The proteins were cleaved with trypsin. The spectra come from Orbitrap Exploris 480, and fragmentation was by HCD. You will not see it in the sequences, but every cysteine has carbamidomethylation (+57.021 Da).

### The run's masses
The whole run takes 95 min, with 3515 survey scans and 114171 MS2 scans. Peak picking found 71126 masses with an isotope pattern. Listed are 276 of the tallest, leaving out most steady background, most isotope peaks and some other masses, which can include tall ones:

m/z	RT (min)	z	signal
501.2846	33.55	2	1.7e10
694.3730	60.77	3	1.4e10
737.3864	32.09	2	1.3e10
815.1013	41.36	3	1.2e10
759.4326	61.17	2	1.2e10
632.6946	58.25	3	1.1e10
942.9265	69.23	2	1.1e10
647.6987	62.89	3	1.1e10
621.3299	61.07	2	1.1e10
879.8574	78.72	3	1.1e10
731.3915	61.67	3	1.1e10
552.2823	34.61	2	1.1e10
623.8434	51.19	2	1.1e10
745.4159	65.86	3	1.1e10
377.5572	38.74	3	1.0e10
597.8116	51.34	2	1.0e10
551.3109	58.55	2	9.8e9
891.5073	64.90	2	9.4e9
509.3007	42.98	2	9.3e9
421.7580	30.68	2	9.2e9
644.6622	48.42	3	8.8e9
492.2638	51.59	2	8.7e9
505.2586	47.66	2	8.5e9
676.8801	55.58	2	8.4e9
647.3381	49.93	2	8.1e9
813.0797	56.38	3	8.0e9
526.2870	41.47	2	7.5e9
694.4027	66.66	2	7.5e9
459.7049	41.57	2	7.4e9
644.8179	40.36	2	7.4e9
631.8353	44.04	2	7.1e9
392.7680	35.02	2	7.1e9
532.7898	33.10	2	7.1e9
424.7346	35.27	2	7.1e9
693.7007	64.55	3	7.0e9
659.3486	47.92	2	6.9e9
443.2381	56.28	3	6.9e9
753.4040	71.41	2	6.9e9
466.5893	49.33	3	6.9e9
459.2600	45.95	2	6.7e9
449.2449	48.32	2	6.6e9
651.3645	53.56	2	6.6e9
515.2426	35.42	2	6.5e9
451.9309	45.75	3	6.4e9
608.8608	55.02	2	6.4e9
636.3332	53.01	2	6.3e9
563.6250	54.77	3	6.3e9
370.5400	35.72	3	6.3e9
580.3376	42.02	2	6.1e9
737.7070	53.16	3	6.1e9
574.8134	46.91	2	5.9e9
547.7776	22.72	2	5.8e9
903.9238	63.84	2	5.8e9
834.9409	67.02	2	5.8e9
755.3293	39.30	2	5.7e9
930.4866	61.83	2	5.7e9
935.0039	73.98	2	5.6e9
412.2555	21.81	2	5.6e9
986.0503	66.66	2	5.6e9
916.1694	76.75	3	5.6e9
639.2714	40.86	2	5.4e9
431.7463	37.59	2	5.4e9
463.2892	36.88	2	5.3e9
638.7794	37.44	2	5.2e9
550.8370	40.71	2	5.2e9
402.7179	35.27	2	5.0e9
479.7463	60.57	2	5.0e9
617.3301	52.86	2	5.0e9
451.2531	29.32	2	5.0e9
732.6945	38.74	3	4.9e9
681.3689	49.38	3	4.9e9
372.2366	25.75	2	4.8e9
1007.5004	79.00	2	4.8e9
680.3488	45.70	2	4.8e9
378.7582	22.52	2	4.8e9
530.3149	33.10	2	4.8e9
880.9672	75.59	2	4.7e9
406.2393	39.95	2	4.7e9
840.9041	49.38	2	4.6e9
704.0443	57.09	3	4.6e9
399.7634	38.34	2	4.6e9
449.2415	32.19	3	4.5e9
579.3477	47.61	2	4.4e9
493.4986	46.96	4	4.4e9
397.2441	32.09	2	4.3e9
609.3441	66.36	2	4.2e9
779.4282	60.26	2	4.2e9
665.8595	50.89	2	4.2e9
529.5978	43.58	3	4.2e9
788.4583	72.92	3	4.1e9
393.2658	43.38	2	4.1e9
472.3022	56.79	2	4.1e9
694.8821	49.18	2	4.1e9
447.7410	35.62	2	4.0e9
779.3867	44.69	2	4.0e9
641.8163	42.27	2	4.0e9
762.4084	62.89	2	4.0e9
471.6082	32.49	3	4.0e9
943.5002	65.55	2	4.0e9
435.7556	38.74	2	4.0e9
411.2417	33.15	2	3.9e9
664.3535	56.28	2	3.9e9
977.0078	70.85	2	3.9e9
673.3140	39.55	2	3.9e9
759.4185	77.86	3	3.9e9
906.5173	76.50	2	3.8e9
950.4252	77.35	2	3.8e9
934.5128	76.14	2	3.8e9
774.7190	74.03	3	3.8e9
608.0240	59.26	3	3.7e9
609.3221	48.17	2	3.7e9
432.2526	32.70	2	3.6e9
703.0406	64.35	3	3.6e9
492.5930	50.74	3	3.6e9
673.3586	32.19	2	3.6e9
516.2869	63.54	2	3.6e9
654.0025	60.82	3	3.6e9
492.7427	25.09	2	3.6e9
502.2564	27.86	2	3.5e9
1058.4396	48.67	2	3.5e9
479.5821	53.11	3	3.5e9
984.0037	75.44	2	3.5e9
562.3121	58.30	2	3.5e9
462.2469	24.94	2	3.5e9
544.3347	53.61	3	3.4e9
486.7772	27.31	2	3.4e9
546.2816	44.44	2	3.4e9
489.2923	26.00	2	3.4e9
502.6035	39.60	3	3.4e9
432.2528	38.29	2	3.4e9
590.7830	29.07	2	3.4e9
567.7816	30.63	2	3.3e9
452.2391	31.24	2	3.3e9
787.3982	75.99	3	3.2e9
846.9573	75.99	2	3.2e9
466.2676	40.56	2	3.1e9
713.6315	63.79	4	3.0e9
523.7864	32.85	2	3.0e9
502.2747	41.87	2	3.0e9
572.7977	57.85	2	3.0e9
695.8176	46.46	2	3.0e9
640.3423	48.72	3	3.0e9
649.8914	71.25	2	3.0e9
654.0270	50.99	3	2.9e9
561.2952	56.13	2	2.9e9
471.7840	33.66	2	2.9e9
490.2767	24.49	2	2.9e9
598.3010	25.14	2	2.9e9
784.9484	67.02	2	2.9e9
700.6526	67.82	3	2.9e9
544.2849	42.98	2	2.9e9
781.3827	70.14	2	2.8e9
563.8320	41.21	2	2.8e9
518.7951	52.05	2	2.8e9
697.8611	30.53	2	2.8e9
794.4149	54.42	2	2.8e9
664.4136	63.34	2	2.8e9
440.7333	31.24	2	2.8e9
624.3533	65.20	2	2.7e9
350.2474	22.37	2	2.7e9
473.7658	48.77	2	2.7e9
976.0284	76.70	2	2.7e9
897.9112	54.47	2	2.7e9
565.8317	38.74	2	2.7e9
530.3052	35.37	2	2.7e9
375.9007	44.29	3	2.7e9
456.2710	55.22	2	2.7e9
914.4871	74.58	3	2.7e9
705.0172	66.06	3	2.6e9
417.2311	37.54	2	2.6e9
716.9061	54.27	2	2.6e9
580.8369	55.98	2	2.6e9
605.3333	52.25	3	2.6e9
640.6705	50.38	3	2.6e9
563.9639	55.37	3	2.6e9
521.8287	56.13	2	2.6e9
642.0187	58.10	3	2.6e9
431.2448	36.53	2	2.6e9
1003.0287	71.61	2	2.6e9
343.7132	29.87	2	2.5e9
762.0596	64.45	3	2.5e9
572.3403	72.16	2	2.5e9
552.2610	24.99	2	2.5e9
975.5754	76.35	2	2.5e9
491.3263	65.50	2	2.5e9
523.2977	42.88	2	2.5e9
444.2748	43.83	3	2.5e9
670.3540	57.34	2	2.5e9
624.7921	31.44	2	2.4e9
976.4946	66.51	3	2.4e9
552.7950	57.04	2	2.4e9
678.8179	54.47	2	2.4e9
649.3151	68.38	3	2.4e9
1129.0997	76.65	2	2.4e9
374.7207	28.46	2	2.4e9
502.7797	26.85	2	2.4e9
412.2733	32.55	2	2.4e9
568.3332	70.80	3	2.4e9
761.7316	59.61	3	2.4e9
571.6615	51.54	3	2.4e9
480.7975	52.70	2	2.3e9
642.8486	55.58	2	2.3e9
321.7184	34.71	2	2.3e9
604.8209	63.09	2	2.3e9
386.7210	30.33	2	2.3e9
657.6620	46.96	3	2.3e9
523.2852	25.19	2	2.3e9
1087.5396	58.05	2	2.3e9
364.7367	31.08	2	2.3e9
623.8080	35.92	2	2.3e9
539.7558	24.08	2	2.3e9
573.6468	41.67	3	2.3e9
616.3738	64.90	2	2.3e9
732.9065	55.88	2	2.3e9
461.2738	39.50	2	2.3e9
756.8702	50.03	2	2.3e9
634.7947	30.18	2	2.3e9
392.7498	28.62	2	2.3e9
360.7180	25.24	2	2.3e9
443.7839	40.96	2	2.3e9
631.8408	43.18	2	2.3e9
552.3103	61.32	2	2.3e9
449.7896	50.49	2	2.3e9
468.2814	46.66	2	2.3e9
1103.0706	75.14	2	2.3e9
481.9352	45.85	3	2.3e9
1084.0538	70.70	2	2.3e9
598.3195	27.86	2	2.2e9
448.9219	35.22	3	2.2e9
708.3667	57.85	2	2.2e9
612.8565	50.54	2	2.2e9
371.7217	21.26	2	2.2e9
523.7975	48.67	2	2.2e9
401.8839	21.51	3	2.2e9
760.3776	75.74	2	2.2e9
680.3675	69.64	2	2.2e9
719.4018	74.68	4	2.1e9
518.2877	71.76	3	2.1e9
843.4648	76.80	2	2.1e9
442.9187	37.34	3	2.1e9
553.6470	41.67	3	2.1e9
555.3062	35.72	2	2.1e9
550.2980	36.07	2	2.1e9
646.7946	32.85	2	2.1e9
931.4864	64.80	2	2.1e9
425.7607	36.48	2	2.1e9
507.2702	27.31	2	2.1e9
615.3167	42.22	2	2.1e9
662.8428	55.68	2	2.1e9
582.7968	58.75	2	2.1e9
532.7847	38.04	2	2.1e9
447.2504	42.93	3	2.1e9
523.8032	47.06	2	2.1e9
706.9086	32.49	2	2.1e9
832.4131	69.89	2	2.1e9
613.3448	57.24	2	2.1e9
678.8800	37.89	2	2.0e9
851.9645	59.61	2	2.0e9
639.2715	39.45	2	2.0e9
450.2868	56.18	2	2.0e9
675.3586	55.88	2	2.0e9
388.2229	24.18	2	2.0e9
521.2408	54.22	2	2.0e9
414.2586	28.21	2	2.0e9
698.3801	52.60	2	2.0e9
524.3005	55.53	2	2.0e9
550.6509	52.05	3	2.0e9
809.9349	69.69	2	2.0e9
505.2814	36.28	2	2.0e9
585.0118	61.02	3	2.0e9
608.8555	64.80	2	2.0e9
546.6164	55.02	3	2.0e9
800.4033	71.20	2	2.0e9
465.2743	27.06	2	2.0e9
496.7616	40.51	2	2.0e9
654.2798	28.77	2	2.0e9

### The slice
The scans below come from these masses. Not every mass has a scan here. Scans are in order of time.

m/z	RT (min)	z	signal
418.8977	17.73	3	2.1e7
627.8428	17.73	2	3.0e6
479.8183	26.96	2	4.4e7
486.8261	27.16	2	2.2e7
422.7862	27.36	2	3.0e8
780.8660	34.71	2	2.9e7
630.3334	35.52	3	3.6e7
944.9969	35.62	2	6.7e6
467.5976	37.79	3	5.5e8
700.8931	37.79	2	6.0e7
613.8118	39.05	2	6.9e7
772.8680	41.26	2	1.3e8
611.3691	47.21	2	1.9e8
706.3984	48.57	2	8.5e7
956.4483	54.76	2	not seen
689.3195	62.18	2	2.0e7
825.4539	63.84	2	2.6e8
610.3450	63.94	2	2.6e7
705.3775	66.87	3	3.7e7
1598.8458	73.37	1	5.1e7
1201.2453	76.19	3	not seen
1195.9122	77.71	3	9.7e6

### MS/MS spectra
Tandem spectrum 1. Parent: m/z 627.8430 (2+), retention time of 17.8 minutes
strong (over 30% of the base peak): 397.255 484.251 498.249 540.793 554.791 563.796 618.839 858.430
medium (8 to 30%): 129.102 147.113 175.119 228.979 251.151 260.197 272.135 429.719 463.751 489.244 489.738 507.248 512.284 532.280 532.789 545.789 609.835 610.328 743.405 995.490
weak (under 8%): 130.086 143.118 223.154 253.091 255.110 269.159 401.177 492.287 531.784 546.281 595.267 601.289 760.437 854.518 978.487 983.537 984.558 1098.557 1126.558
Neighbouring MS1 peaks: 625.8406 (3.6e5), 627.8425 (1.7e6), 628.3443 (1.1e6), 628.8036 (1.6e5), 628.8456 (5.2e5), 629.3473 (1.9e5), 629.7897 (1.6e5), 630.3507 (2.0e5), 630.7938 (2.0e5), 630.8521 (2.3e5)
Proposed sequence: RDESLK[+14.0157]DHLK
Chance of being right: 90%
Peak identities: 129.10 [y_1-H2O], 130.09 [y_1-NH3], 147.11 [y_1], 223.15 [internal-HL-CO], 251.15 [internal-HL], 253.09 [internal-DH], 255.11 [b_2-NH3], 260.20 [y_2], 272.14 [b_2], 397.26 [y_3], 401.18 [b_3], 429.72 [b_7²⁺], 489.24 [b_8-H2O²⁺], 489.74 [b_8-NH3²⁺], 498.25 [b_8²⁺], 512.28 [y_4], 540.79 [y_9-H2O²⁺], 545.79 [b_9-H2O²⁺], 546.28 [b_9-NH3²⁺], 554.79 [b_9²⁺], 601.29 [b_5], 618.84 [precursor-H2O²⁺], 743.41 [b_6], 854.52 [y_7], 858.43 [b_7], 995.49 [b_8]

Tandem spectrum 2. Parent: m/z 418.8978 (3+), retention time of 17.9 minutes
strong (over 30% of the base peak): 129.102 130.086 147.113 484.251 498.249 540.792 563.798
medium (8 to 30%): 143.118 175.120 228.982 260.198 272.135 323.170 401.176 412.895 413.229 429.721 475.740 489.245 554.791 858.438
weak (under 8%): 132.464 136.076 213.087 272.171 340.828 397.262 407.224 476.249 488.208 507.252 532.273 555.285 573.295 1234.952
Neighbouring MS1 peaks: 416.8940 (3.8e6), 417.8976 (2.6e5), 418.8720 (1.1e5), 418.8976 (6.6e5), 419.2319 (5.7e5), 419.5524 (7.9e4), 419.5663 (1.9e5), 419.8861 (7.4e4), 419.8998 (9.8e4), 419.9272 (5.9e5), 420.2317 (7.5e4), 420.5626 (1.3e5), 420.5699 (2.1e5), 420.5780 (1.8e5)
The same neutral mass as scan 1, in a different charge state and at about the same time. Recurring here: that scan's b_3, b_7, b_7²⁺, b_8²⁺, b_9²⁺, y_1, y_2 and y_3.
Proposed sequence: RDESLK[+14.0157]DHLK
Chance of being right: 55%
Runners-up: RDESLKD[+14.0157]HLK, probability 35%
Peak identities, taking the likeliest candidate: 129.10 [y_1-H2O], 130.09 [y_1-NH3], 147.11 [y_1], 260.20 [y_2], 272.14 [b_2], 397.26 [y_3], 401.18 [b_3], 412.90 [precursor-H2O³⁺], 413.23 [precursor-NH3³⁺], 429.72 [b_7²⁺], 488.21 [b_4], 489.25 [b_8-H2O²⁺], 498.25 [b_8²⁺], 540.79 [y_9-H2O²⁺], 554.79 [b_9²⁺], 858.44 [b_7]

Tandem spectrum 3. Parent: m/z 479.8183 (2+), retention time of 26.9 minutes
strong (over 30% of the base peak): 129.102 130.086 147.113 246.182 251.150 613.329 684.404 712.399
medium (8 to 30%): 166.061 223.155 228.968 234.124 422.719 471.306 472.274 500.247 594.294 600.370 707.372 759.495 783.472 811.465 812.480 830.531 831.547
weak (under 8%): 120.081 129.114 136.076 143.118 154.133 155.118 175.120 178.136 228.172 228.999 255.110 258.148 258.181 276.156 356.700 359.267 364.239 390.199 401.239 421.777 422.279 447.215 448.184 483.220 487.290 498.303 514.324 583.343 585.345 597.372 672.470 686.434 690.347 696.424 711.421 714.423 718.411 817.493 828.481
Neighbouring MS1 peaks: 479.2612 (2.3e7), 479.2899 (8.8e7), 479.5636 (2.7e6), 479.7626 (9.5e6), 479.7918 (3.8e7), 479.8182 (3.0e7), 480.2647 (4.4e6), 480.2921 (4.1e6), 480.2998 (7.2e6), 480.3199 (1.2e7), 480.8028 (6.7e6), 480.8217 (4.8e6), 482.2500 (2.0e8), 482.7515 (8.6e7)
Proposed sequence: KASSLILVK
Chance of being right: 80%
Runners-up: KASSIILVK, probability 20%
Peak identities, taking the likeliest candidate: 129.10 [y_1-H2O], 130.09 [y_1-NH3], 147.11 [y_1], 228.17 [y_2-H2O], 246.18 [y_2], 359.27 [y_3], 401.24 [internal-SSLI], 471.31 [precursor-NH3²⁺], 487.29 [b_5], 583.34 [b_6-NH3], 600.37 [b_6], 672.47 [y_6], 696.42 [b_7-NH3], 759.50 [y_7], 830.53 [y_8]

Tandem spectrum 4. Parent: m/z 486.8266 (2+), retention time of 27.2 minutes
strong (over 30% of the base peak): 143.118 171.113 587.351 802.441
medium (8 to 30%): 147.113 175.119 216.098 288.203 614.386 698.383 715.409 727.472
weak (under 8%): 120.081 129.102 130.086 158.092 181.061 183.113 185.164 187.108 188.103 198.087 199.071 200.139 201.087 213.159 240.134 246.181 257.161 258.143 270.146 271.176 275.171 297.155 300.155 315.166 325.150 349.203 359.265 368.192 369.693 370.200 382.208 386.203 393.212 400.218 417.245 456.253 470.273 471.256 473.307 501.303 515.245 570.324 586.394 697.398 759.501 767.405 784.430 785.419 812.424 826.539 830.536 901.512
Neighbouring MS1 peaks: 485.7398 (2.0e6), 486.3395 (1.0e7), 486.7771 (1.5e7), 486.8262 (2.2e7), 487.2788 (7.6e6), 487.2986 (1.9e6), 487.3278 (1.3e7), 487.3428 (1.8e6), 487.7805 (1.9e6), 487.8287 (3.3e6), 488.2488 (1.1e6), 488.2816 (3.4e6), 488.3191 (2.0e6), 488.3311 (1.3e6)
Proposed sequence: K[+14.0157]ASSLILVK
Chance of being right: 35%
Runners-up: something unlisted, probability 65%
Peak identities: 129.10 [y_1-H2O], 130.09 [y_1-NH3], 147.11 [y_1], 246.18 [y_2], 359.27 [y_3], 473.31 [a_5], 501.30 [b_5], 586.39 [a_6], 614.39 [b_6], 727.47 [b_7], 759.50 [y_7], 826.54 [b_8], 830.54 [y_8]

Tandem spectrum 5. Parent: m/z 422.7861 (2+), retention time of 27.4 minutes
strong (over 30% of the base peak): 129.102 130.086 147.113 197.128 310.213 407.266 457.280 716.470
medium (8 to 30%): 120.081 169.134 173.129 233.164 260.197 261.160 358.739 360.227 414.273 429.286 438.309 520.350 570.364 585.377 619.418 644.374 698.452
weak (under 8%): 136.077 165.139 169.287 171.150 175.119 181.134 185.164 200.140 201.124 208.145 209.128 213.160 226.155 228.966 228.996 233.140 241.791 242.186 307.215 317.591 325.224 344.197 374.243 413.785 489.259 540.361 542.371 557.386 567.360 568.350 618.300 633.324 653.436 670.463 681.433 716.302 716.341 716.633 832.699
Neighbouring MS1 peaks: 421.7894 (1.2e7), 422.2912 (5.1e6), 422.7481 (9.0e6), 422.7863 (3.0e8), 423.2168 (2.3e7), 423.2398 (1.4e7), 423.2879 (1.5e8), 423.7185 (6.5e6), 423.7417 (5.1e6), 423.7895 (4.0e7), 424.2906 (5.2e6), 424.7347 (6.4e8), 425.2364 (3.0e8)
Proposed sequence: KPVIFIK
Chance of being right: 99%
Peak identities: 120.08 [imm F], 129.10 [y_1-H2O], 130.09 [y_1-NH3], 147.11 [y_1], 169.13 [internal-PV-CO], 185.16 [internal-VI-CO], 197.13 [internal-PV], 208.15 [b_2-H2O], 209.13 [b_2-NH3], 213.16 [internal-VI], 226.16 [b_2], 233.16 [internal-IF-CO], 242.19 [y_2-H2O], 260.20 [y_2], 261.16 [internal-IF], 307.22 [b_3-H2O], 310.21 [y_5²⁺], 325.22 [b_3], 358.74 [y_6²⁺], 360.23 [internal-VIF], 374.24 [internal-IFI], 407.27 [y_3], 413.79 [precursor-H2O²⁺], 414.27 [precursor-NH3²⁺], 438.31 [b_4], 457.28 [internal-PVIF], 520.35 [y_4], 568.35 [b_5-NH3], 570.36 [internal-PVIFI], 585.38 [b_5], 619.42 [y_5], 681.43 [b_6-NH3], 716.47 [y_6]

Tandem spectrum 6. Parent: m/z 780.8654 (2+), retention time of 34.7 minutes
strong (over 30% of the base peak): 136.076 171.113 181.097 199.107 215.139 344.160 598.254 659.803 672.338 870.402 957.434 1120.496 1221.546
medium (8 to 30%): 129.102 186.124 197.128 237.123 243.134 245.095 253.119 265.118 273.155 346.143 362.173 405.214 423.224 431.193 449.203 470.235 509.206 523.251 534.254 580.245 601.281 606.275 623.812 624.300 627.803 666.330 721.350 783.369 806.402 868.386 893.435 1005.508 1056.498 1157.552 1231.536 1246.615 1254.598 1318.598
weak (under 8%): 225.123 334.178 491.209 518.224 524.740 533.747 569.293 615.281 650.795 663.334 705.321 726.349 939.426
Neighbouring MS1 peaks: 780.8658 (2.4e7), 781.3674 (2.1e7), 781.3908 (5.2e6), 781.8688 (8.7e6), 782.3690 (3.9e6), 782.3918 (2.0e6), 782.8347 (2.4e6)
Proposed sequence: ELPTYSSGKPM[+15.9949]TYA
Chance of being right: 99%
Peak identities: 136.08 [imm Y], 171.11 [internal-PT-CO], 181.10 [internal-PT-H2O], 186.12 [internal-GK], 199.11 [internal-PT], 215.14 [a_2], 225.12 [b_2-H2O], 237.12 [internal-TY-CO], 243.13 [b_2], 245.10 [internal-PM[+15.9949]], 253.12 [y_2], 265.12 [internal-TY], 273.16 [internal-SGK], 344.16 [internal-PTY-H2O], 346.14 [internal-PM[+15.9949]T], 362.17 [internal-PTY], 423.22 [b_4-H2O], 449.20 [internal-PTYS], 509.21 [internal-PM[+15.9949]TY], 534.25 [y_5-CH4SO], 580.25 [y_5-H2O], 598.25 [y_5], 627.80 [y_12-CH4SO²⁺], 650.80 [y_12-H2O²⁺], 659.80 [y_12²⁺], 726.35 [y_6], 783.37 [y_7], 806.40 [y_8-CH4SO], 870.40 [y_8], 893.44 [y_9-CH4SO], 939.43 [y_9-H2O], 957.43 [y_9], 1056.50 [y_10-CH4SO], 1120.50 [y_10], 1157.55 [y_11-CH4SO], 1221.55 [y_11], 1254.60 [y_12-CH4SO], 1318.60 [y_12]

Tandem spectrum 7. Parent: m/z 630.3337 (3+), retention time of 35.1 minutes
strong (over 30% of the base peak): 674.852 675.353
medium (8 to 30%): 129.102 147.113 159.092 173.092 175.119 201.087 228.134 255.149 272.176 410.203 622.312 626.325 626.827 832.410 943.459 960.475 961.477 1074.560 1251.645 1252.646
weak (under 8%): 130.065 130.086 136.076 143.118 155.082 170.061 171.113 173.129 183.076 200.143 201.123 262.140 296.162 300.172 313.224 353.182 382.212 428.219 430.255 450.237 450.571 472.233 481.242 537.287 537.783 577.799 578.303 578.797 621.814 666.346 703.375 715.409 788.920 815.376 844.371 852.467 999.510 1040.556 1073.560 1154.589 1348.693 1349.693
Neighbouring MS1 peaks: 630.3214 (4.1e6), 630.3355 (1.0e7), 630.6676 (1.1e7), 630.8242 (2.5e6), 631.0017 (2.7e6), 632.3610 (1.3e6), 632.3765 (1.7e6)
Proposed sequence: EALGGLPPNSTHEQIVAR
Chance of being right: 99%
Peak identities: 173.09 [a_2], 175.12 [y_1], 183.08 [b_2-H2O], 201.09 [b_2], 228.13 [internal-LGG], 296.16 [b_3-H2O], 353.18 [b_4-H2O], 410.20 [b_5-H2O], 428.22 [b_5], 577.80 [y_10²⁺], 578.30 [y_10²⁺ M+1], 578.80 [b_12-H2O²⁺], 626.33 [y_11²⁺], 626.83 [y_11²⁺ M+1], 666.35 [y_12-NH3²⁺], 674.85 [y_12²⁺], 715.41 [y_6], 852.47 [y_7], 1040.56 [y_9], 1154.59 [y_10], 1251.65 [y_11], 1252.65 [y_11 M+1], 1348.69 [y_12], 1349.69 [y_12 M+1]

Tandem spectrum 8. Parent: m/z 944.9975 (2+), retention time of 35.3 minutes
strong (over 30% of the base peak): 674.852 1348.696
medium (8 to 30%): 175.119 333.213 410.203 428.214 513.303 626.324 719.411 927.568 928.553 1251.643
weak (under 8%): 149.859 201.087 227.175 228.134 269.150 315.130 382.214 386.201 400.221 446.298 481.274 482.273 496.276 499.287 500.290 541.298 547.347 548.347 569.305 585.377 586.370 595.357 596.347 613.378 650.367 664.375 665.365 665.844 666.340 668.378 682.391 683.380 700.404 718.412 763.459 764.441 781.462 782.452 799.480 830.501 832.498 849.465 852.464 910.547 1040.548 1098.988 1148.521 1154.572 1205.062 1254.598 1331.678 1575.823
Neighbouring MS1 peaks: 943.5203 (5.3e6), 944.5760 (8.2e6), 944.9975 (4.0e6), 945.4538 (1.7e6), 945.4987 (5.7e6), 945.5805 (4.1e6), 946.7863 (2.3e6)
The same neutral mass as scan 7, in a different charge state and at about the same time. Recurring here: that scan's b_5, y_1, y_7, y_9, y_11, y_11²⁺, y_12 and y_12²⁺.
Proposed sequence: EALGGLPPNSTHEQIVAR
Chance of being right: 99%
Peak identities: 175.12 [y_1], 201.09 [b_2], 228.13 [internal-LGG], 400.22 [a_5], 410.20 [b_5-H2O], 428.21 [b_5], 513.30 [a_6], 541.30 [b_6], 586.37 [y_5], 626.32 [y_11²⁺], 665.84 [y_12-H2O²⁺], 666.34 [y_12-NH3²⁺], 674.85 [y_12²⁺], 852.46 [y_7], 1040.55 [y_9], 1251.64 [y_11], 1331.68 [y_12-NH3], 1348.70 [y_12], 1575.82 [y_15]

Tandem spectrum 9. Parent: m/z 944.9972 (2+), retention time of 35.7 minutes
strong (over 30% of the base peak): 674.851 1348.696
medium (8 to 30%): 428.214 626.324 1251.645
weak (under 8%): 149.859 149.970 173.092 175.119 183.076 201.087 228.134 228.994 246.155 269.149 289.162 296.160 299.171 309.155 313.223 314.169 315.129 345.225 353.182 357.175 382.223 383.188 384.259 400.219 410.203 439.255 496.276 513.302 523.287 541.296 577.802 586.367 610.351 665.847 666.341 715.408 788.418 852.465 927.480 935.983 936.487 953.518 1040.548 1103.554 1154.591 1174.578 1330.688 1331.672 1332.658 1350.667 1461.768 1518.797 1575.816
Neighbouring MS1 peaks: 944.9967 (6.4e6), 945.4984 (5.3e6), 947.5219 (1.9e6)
Same neutral mass as scan 7, in a different charge state. Recurring here: that scan's y_7, y_9, y_10, y_10²⁺, y_11, y_11²⁺, y_12 and y_12²⁺.
Proposed sequence: EALGGLPPNSTHEQIVAR
Chance of being right: 99%
Peak identities: 173.09 [a_2], 175.12 [y_1], 183.08 [b_2-H2O], 201.09 [b_2], 228.13 [internal-LGG], 246.16 [y_2], 296.16 [b_3-H2O], 299.17 [internal-ALGG], 309.16 [internal-PPN], 314.17 [b_3], 345.23 [y_3], 353.18 [b_4-H2O], 400.22 [a_5], 410.20 [b_5-H2O], 428.21 [b_5], 513.30 [a_6], 523.29 [b_6-H2O], 541.30 [b_6], 577.80 [y_10²⁺], 586.37 [y_5], 626.32 [y_11²⁺], 665.85 [y_12-H2O²⁺], 666.34 [y_12-NH3²⁺], 674.85 [y_12²⁺], 715.41 [y_6], 788.42 [y_15²⁺], 852.47 [y_7], 935.98 [precursor-H2O²⁺], 936.49 [b_10], 953.52 [y_8], 1040.55 [y_9], 1154.59 [y_10], 1174.58 [b_12], 1251.65 [y_11], 1330.69 [y_12-H2O], 1331.67 [y_12-NH3], 1348.70 [y_12], 1461.77 [y_13], 1518.80 [y_14], 1575.82 [y_15]

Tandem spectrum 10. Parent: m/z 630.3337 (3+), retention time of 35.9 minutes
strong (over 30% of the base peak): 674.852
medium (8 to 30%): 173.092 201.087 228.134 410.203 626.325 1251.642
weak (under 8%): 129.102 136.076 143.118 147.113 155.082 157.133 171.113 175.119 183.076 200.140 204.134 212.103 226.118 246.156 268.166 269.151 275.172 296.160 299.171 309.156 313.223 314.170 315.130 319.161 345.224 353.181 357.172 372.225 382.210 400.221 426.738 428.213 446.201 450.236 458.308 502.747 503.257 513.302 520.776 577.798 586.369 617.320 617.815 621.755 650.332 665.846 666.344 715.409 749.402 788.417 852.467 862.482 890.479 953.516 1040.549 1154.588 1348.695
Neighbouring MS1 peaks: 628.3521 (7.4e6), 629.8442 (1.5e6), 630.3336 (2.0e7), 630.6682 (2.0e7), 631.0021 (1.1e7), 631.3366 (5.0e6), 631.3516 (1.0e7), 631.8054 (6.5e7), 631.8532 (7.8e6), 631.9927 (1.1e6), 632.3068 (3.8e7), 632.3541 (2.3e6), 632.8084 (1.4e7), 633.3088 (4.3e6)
Same precursor as scan 7. The peaks in common include that scan's y_7, y_9, y_10, y_10²⁺, y_11, y_11²⁺, y_12 and y_12²⁺.
Proposed sequence: EALGGLPPNSTHEQIVAR
Chance of being right: 99%
Peak identities: 143.12 [internal-LG-CO], 171.11 [internal-LG], 173.09 [a_2], 175.12 [y_1], 183.08 [b_2-H2O], 201.09 [b_2], 212.10 [internal-PN], 228.13 [internal-LGG], 246.16 [y_2], 268.17 [internal-GLP], 296.16 [b_3-H2O], 299.17 [internal-ALGG], 309.16 [internal-PPN], 314.17 [b_3], 345.22 [y_3], 353.18 [b_4-H2O], 400.22 [a_5], 410.20 [b_5-H2O], 426.74 [y_7²⁺], 428.21 [b_5], 458.31 [y_4], 520.78 [y_9²⁺], 577.80 [y_10²⁺], 586.37 [y_5], 617.32 [y_11-H2O²⁺], 617.82 [y_11-NH3²⁺], 626.33 [y_11²⁺], 665.85 [y_12-H2O²⁺], 666.34 [y_12-NH3²⁺], 674.85 [y_12²⁺], 715.41 [y_6], 788.42 [y_15²⁺], 852.47 [y_7], 953.52 [y_8], 1040.55 [y_9], 1154.59 [y_10], 1251.64 [y_11], 1348.70 [y_12]

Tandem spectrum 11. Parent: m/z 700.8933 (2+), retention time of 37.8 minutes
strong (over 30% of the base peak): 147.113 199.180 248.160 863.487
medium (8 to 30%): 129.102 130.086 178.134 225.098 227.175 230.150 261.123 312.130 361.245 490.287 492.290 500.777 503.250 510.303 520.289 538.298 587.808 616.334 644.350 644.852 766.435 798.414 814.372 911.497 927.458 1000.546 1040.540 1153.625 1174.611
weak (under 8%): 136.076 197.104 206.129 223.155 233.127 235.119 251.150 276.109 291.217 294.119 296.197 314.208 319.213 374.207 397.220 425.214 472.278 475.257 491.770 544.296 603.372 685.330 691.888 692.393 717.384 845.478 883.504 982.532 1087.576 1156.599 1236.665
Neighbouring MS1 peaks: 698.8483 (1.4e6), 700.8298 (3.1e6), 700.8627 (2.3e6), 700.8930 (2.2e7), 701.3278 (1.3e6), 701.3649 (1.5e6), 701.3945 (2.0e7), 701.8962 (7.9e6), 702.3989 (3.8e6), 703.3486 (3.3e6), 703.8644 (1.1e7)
Proposed sequence: LLSSHPYIELTK
Chance of being right: 99%
Peak identities: 129.10 [y_1-H2O], 130.09 [y_1-NH3], 136.08 [imm Y], 147.11 [y_1], 197.10 [internal-SH-CO], 199.18 [a_2], 225.10 [internal-SH], 227.18 [b_2], 230.15 [y_2-H2O], 233.13 [internal-PY-CO], 235.12 [internal-HP], 248.16 [y_2], 261.12 [internal-PY], 294.12 [internal-SSH-H2O], 296.20 [b_3-H2O], 312.13 [internal-SSH], 314.21 [b_3], 361.25 [y_3], 374.21 [internal-PYI], 425.21 [internal-LSSH], 472.28 [y_4-H2O], 490.29 [y_4], 491.77 [y_8-H2O²⁺], 500.78 [y_8²⁺], 503.25 [internal-PYIE], 510.30 [a_5], 520.29 [b_5-H2O], 538.30 [b_5], 544.30 [y_9²⁺], 587.81 [y_10²⁺], 603.37 [y_5], 616.33 [internal-PYIEL], 644.35 [y_11²⁺], 644.85 [y_11²⁺ M+1], 691.89 [precursor-H2O²⁺], 692.39 [precursor-H2O²⁺ M+1], 717.38 [internal-PYIELT], 766.44 [y_6], 798.41 [b_7], 845.48 [y_7-H2O], 863.49 [y_7], 883.50 [a_8], 911.50 [b_8], 982.53 [y_8-H2O], 1000.55 [y_8], 1040.54 [b_9], 1087.58 [y_9], 1153.63 [b_10], 1156.60 [y_10-H2O], 1174.61 [y_10], 1236.67 [b_11-H2O]

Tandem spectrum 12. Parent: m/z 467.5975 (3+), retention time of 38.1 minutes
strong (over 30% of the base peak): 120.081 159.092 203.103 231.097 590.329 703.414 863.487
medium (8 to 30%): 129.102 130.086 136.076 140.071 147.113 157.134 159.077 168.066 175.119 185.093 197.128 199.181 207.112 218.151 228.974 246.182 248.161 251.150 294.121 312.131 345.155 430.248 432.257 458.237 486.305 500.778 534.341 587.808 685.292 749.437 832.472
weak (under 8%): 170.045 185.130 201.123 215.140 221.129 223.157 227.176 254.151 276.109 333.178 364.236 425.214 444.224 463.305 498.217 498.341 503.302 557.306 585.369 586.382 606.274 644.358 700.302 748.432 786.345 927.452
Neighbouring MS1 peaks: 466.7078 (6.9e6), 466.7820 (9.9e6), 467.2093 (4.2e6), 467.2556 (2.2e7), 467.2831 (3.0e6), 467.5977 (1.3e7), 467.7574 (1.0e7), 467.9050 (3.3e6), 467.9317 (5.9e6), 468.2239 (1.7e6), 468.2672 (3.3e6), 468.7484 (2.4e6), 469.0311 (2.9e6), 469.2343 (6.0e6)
The same neutral mass as scan 11, in a different charge state and at about the same time. Shared peaks include that scan's b_2, y_1, y_2, y_7, y_8²⁺, y_10²⁺ and y_11²⁺.
Proposed sequence: LLSSHPYIELTK
Chance of being right: 99%
Peak identities: 129.10 [y_1-H2O], 130.09 [y_1-NH3], 136.08 [imm Y], 147.11 [y_1], 199.18 [a_2], 227.18 [b_2], 248.16 [y_2], 500.78 [y_8²⁺], 585.37 [y_5-H2O], 587.81 [y_10²⁺], 644.36 [y_11²⁺], 748.43 [y_6-H2O], 863.49 [y_7]

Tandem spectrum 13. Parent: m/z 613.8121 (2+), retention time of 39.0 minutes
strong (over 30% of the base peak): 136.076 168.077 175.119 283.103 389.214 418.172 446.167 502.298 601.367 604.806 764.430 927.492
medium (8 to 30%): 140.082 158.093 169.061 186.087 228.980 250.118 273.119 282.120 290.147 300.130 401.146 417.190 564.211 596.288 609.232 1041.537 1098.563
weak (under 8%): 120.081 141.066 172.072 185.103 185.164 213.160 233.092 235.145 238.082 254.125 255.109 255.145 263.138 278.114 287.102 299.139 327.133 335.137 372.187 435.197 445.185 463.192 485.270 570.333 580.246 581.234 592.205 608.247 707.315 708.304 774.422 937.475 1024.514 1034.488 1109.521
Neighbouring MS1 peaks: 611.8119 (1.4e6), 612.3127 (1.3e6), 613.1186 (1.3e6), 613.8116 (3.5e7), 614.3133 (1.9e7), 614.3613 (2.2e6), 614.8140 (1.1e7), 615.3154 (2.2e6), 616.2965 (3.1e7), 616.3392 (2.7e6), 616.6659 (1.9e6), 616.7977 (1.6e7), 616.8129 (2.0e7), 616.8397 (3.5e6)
Proposed sequence: QGNYYVIVDR
Chance of being right: 99%
Peak identities: 136.08 [imm Y], 158.09 [a_2], 168.08 [b_2-H2O], 169.06 [b_2-NH3], 172.07 [internal-GN], 175.12 [y_1], 185.16 [internal-VI-CO], 186.09 [b_2], 213.16 [internal-VI], 235.15 [internal-YV-CO], 250.12 [internal-NY-CO], 263.14 [internal-YV], 273.12 [y_2-NH3], 278.11 [internal-NY], 282.12 [b_3-H2O], 283.10 [b_3-NH3], 290.15 [y_2], 299.14 [internal-YY-CO], 300.13 [b_3], 327.13 [internal-YY], 335.14 [internal-GNY], 372.19 [y_3-NH3], 389.21 [y_3], 435.20 [a_4], 445.19 [b_4-H2O], 446.17 [b_4-NH3], 463.19 [b_4], 485.27 [y_4-NH3], 502.30 [y_4], 601.37 [y_5], 604.81 [precursor-H2O²⁺], 608.25 [b_5-H2O], 609.23 [b_5-NH3], 707.32 [b_6-H2O], 708.30 [b_6-NH3], 764.43 [y_6], 927.49 [y_7], 937.48 [b_8], 1024.51 [y_8-NH3], 1034.49 [b_9-H2O], 1041.54 [y_8], 1098.56 [y_9]

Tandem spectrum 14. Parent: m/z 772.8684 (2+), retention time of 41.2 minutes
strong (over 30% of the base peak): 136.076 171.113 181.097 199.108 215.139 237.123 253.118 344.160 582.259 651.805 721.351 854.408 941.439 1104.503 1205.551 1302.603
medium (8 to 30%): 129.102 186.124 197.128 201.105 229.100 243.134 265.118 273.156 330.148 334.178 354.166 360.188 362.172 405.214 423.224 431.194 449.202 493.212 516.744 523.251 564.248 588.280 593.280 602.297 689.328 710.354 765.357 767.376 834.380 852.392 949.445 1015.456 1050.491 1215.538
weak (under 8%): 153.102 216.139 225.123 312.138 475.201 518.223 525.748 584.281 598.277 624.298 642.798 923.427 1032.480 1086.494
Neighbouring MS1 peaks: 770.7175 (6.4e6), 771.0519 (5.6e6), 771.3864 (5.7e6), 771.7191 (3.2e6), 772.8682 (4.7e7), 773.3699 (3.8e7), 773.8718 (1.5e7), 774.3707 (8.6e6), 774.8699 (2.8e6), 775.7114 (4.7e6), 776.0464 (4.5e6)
Compared with scan 6, the neutral mass is about 15.99 Da lighter. Recurring here: scan 6's b_2 and y_2. Moved by the same mass: scan 6's y_5 to 582.26, y_6 to 710.35, y_7 to 767.38, y_8 to 854.41, y_9 to 941.44.
Proposed sequence: ELPTYSSGKPMTYA
Chance of being right: 99%
Peak identities: 136.08 [imm Y], 171.11 [internal-PT-CO], 181.10 [internal-PT-H2O], 186.12 [internal-GK], 199.11 [internal-PT], 201.11 [internal-PM-CO], 215.14 [a_2], 225.12 [b_2-H2O], 229.10 [internal-PM], 237.12 [internal-TY-CO], 243.13 [b_2], 253.12 [y_2], 265.12 [internal-TY], 273.16 [internal-SGK], 312.14 [internal-PMT-H2O], 330.15 [internal-PMT], 344.16 [internal-PTY-H2O], 354.17 [y_3], 360.19 [internal-SSGK], 362.17 [internal-PTY], 423.22 [b_4-H2O], 449.20 [internal-PTYS], 493.21 [internal-PMTY], 564.25 [y_5-H2O], 582.26 [y_5], 642.80 [y_12-H2O²⁺], 651.81 [y_12²⁺], 710.35 [y_6], 767.38 [y_7], 854.41 [y_8], 923.43 [y_9-H2O], 941.44 [y_9], 1086.49 [y_10-H2O], 1104.50 [y_10], 1205.55 [y_11], 1302.60 [y_12]

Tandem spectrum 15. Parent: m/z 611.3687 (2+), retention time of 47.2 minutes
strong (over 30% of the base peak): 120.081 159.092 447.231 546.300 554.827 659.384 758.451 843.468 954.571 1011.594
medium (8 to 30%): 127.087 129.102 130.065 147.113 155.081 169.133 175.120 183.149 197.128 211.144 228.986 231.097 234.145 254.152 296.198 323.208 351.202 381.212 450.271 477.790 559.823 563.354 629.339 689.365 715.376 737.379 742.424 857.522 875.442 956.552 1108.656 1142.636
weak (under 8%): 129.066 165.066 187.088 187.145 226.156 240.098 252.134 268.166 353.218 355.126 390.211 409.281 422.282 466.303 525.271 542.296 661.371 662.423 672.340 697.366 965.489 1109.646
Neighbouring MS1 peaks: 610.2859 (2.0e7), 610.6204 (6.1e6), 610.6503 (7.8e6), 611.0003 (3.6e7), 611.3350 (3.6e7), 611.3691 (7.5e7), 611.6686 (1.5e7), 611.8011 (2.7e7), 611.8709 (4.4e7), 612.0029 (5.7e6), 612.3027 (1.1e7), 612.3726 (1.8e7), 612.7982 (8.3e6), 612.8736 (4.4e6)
Proposed sequence: LPGPVVLVGSQR
Chance of being right: 99%
Peak identities: 127.09 [internal-PG-CO], 155.08 [internal-PG], 169.13 [internal-PV-CO], 175.12 [y_1], 183.15 [a_2], 197.13 [internal-PV], 211.14 [b_2], 252.13 [internal-PGP], 254.15 [internal-GPV], 268.17 [b_3], 296.20 [internal-PVV], 351.20 [internal-PGPV], 353.22 [internal-GPVV], 390.21 [y_3], 409.28 [internal-PVVL], 447.23 [y_4], 450.27 [internal-PGPVV], 477.79 [y_9²⁺], 546.30 [y_5], 554.83 [y_11²⁺], 563.35 [b_6], 659.38 [y_6], 758.45 [y_7], 857.52 [y_8], 954.57 [y_9], 1011.59 [y_10], 1108.66 [y_11]
Looks chimeric with: KEGNLFWITLNRPDK (3+, m/z 611.00): 147.11 [y_1], 542.30 [b_5], 629.34 [y_5], 689.37 [b_6], 742.42 [y_6], 843.47 [y_7], 875.44 [b_7], 956.55 [y_8], 1142.64 [y_9]

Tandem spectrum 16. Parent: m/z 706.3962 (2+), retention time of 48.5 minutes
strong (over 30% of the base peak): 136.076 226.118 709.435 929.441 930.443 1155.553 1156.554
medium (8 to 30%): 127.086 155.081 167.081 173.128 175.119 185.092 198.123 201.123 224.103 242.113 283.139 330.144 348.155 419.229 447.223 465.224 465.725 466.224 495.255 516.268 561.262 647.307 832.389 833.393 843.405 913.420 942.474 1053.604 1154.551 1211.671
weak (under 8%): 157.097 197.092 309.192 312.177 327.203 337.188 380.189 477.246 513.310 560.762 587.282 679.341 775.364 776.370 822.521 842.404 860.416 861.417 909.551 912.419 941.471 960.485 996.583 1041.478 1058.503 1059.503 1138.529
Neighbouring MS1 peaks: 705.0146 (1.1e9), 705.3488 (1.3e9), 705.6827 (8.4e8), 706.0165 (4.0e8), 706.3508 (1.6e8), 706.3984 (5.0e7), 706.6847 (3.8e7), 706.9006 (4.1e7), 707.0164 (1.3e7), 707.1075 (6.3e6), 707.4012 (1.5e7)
Proposed sequence: SISAGSSIPVPAGIR
Chance of being right: 90%
Peak identities: 173.13 [a_2], 175.12 [y_1], 201.12 [b_2], 513.31 [y_5], 709.44 [y_7], 822.52 [y_8], 909.55 [y_9], 996.58 [y_10], 1053.60 [y_11], 1211.67 [y_13]
Looks chimeric with: GPSLGTPSYVPQPGQMGFHR (3+, m/z 705.01): 155.08 [b_2], 242.11 [b_3], 312.18 [y_2], 516.27 [y_4], 647.31 [y_5], 775.36 [y_6], 832.39 [y_7], 860.42 [b_9], 929.44 [y_8], 1154.55 [y_10]

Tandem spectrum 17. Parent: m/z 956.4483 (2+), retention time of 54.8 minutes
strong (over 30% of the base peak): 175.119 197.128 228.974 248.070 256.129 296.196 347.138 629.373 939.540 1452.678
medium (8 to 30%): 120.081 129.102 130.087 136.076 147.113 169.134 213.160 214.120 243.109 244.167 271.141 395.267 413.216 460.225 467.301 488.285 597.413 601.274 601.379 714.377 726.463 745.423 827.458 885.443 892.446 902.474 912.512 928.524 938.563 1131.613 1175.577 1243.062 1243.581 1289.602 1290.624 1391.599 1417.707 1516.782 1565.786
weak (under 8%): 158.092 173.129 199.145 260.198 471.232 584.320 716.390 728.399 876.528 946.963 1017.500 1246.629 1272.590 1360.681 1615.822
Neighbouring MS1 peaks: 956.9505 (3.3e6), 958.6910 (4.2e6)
Proposed sequence: unassigned

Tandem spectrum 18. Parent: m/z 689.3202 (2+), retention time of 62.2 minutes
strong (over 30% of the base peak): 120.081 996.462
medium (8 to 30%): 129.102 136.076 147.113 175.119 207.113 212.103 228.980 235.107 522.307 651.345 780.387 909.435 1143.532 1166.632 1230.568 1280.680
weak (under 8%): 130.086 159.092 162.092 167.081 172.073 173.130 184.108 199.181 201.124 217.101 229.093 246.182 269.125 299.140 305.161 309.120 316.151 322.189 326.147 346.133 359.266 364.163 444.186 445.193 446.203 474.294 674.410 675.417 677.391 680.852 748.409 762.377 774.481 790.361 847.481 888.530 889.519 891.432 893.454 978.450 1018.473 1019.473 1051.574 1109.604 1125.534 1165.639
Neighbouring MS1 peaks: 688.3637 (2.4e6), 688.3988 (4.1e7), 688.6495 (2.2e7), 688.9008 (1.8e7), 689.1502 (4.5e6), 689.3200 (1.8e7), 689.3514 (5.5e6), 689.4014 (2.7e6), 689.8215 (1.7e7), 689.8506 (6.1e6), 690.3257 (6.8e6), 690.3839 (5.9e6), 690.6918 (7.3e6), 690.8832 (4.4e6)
Proposed sequence: FSFSEEESLFR
Chance of being right: 99%
Peak identities: 120.08 [imm F], 173.13 [internal-SL-CO], 175.12 [y_1], 201.12 [internal-SL], 207.11 [a_2], 217.10 [b_2-H2O], 235.11 [b_2], 305.16 [y_2-NH3], 322.19 [y_2], 364.16 [b_3-H2O], 522.31 [y_4], 651.35 [y_5], 762.38 [y_6-H2O], 780.39 [y_6], 891.43 [y_7-H2O], 909.44 [y_7], 978.45 [y_8-H2O], 996.46 [y_8], 1125.53 [y_9-H2O], 1143.53 [y_9], 1230.57 [y_10]

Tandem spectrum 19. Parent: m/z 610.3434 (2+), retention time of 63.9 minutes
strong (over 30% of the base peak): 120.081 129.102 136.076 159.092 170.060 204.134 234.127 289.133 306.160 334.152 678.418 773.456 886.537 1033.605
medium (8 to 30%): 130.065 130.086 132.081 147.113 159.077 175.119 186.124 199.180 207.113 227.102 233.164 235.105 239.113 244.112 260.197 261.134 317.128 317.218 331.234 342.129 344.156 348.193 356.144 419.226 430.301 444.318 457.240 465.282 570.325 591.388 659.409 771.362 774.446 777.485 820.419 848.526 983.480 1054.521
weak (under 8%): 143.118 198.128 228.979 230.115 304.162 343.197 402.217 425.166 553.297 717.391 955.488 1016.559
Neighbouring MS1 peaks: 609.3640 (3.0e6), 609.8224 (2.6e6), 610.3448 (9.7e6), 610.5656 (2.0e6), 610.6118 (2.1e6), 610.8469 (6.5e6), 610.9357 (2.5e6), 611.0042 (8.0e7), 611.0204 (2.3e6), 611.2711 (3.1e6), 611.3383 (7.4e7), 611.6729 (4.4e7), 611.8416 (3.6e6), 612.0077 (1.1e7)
Proposed sequence: WFINTQLLGK
Chance of being right: 99%
Peak identities: 120.08 [imm F], 129.10 [y_1-H2O], 130.09 [y_1-NH3], 147.11 [y_1], 159.09 [imm W], 186.12 [y_2-H2O], 204.13 [y_2], 306.16 [a_2], 317.22 [y_3], 334.15 [b_2], 343.20 [internal-TQL], 344.16 [internal-NTQ], 430.30 [y_4], 457.24 [internal-INTQ], 659.41 [y_6], 773.46 [y_7], 886.54 [y_8], 1016.56 [b_8], 1033.61 [y_9]
Looks chimeric with: IITHPEEYAVSFLALK (3+, m/z 611.00): 260.20 [y_2], 331.23 [y_3], 444.32 [y_4], 465.28 [b_4], 591.39 [y_5], 678.42 [y_6], 777.49 [y_7], 820.42 [b_7], 848.53 [y_8], 983.48 [b_8], 1054.52 [b_9]

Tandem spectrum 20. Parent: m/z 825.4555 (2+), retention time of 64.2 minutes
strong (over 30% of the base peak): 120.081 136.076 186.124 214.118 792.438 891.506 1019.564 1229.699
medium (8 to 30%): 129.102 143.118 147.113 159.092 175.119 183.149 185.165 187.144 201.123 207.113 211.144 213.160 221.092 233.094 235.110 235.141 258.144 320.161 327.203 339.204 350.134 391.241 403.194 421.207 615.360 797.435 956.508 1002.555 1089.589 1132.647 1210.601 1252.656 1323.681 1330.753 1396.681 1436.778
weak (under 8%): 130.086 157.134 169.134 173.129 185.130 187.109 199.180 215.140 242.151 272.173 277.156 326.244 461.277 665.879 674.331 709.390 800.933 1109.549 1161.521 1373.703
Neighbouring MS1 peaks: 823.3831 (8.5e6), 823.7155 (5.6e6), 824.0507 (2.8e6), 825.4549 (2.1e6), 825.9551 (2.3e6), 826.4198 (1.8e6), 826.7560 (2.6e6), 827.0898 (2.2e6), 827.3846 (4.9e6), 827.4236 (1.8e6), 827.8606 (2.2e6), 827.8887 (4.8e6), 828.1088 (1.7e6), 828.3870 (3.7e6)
Proposed sequence: YGVTPIQVGLNYVAR
Chance of being right: 99%
Peak identities: 136.08 [imm Y], 173.13 [internal-VT-CO], 175.12 [y_1], 183.15 [internal-PI-CO], 201.12 [internal-VT], 211.14 [internal-PI], 221.09 [b_2], 242.15 [internal-IQ], 258.14 [internal-GVT], 320.16 [b_3], 339.20 [internal-PIQ], 403.19 [b_4-H2O], 421.21 [b_4], 615.36 [y_11²⁺], 665.88 [y_12²⁺], 792.44 [y_7], 891.51 [y_8], 1019.56 [y_9], 1132.65 [y_10], 1229.70 [y_11], 1330.75 [y_12]

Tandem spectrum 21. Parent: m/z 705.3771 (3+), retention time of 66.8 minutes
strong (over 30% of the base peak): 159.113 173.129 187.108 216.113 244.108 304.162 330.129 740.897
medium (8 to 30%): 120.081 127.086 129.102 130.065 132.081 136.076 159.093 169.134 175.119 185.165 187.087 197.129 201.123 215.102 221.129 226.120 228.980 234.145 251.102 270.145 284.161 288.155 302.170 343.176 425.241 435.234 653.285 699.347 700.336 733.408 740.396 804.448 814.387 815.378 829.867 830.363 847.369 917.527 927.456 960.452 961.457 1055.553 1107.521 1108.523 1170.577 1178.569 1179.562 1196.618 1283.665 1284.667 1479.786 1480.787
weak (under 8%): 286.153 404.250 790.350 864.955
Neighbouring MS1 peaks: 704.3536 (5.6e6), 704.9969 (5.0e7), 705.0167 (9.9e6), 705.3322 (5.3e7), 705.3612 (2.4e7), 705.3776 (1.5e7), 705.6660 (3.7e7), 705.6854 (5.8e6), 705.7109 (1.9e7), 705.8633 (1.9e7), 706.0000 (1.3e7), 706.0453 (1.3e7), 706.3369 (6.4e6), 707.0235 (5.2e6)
Proposed sequence: SVTVTFPVLDKLDYTPYR
Chance of being right: 99%
Peak identities: 120.08 [imm F], 136.08 [imm Y], 159.11 [a_2], 175.12 [y_1], 187.11 [b_2], 270.15 [b_3-H2O], 284.16 [internal-TVT-H2O], 288.16 [b_3], 302.17 [internal-TVT], 425.24 [internal-PVLD], 435.23 [y_3], 699.35 [y_5], 740.40 [y_12²⁺], 740.90 [y_12²⁺ M+1], 927.46 [y_7], 1055.55 [y_8], 1170.58 [y_9], 1283.67 [y_10], 1284.67 [y_10 M+1], 1479.79 [y_12], 1480.79 [y_12 M+1]
Looks chimeric with: GWVVSGEGYAFLGHFSDER (3+, m/z 705.00): 244.11 [b_2], 304.16 [y_2], 343.18 [b_3], 653.29 [y_5], 790.35 [y_6], 847.37 [y_7], 960.45 [y_8], 1107.52 [y_9]

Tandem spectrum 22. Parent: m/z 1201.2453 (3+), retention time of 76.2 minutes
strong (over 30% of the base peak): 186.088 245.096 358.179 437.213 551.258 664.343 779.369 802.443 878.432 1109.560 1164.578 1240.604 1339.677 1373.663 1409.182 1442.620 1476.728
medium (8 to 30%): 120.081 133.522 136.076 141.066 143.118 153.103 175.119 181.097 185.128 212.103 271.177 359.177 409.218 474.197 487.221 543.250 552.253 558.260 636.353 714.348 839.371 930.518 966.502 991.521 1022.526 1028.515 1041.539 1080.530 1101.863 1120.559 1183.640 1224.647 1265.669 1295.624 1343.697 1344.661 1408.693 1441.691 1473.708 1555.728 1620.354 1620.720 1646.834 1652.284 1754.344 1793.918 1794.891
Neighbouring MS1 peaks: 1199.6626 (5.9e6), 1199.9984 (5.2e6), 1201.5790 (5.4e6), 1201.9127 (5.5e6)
Proposed sequence: GGALPM[+15.9949]IEAGVMEGVDYVFGLHVMSGYPSGTLATR at M+3
Chance of being right: 50%
Runners-up: GGALPMIEAGVM[+15.9949]EGVDYVFGLHVMSGYPSGTLATR at M+3, probability 35%; something unlisted, probability 15%
Peak identities, taking the likeliest candidate: 120.08 [imm F], 136.08 [imm Y], 175.12 [y_1], 186.09 [b_3], 358.18 [internal-LPM[+15.9949]], 359.18 [internal-AGVM], 487.22 [internal-PM[+15.9949]IE], 558.26 [internal-PM[+15.9949]IEA], 802.44 [y_8], 1022.53 [y_10], 1028.52 [y_19²⁺], 1109.56 [y_11], 1240.60 [y_12], 1339.68 [y_13], 1476.73 [y_14], 1646.83 [y_16], 1793.92 [y_17]

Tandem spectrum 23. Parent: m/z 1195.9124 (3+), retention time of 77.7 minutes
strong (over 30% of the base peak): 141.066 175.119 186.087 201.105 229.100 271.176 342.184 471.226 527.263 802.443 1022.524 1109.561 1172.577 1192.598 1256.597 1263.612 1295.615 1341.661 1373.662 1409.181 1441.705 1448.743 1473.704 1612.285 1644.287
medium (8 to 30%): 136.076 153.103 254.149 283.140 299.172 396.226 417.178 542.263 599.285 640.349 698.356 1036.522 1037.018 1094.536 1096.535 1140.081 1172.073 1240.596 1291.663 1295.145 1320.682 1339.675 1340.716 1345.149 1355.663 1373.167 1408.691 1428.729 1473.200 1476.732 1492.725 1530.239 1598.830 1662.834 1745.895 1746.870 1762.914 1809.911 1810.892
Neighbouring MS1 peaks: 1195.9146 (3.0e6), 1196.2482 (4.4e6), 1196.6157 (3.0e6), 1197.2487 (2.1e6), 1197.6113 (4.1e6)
Proposed sequence: GGALPMIEAGVMEGVDYVFGLHVMSGYPSGTLATR at M+3
Chance of being right: 90%
Peak identities: 136.08 [imm Y], 175.12 [y_1], 186.09 [b_3], 271.18 [a_4], 299.17 [b_4], 342.18 [internal-LPM], 396.23 [b_5], 417.18 [internal-GVME], 471.23 [internal-PMIE], 527.26 [b_6], 542.26 [internal-PMIEA], 599.29 [internal-PMIEAG], 640.35 [b_7], 802.44 [y_8], 1022.52 [y_10], 1109.56 [y_11], 1172.07 [b_23²⁺], 1172.58 [b_23²⁺ M+1], 1240.60 [y_12], 1256.60 [b_13], 1295.62 [b_14-H2O], 1339.68 [y_13], 1476.73 [y_14]

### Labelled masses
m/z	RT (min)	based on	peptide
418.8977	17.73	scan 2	RDESLK[+14.0157]DHLK (site uncertain)
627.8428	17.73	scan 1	RDESLK[+14.0157]DHLK
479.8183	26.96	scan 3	KASSLILVK (I or L uncertain)
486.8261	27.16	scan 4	K[+14.0157]ASSLILVK (only a guess)
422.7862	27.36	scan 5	KPVIFIK
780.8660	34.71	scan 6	ELPTYSSGKPM[+15.9949]TYA
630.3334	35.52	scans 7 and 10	EALGGLPPNSTHEQIVAR
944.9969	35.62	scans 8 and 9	EALGGLPPNSTHEQIVAR
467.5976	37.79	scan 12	LLSSHPYIELTK
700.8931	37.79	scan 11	LLSSHPYIELTK
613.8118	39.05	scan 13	QGNYYVIVDR
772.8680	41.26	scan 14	ELPTYSSGKPMTYA
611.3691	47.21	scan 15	LPGPVVLVGSQR
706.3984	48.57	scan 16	SISAGSSIPVPAGIR
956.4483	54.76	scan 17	not assigned
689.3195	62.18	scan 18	FSFSEEESLFR
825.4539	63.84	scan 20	YGVTPIQVGLNYVAR
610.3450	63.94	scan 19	WFINTQLLGK
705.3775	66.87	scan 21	SVTVTFPVLDKLDYTPYR
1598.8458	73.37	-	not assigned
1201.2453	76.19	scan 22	GGALPM[+15.9949]IEAGVMEGVDYVFGLHVMSGYPSGTLATR at M+3 (site uncertain)
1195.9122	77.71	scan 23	GGALPMIEAGVMEGVDYVFGLHVMSGYPSGTLATR at M+3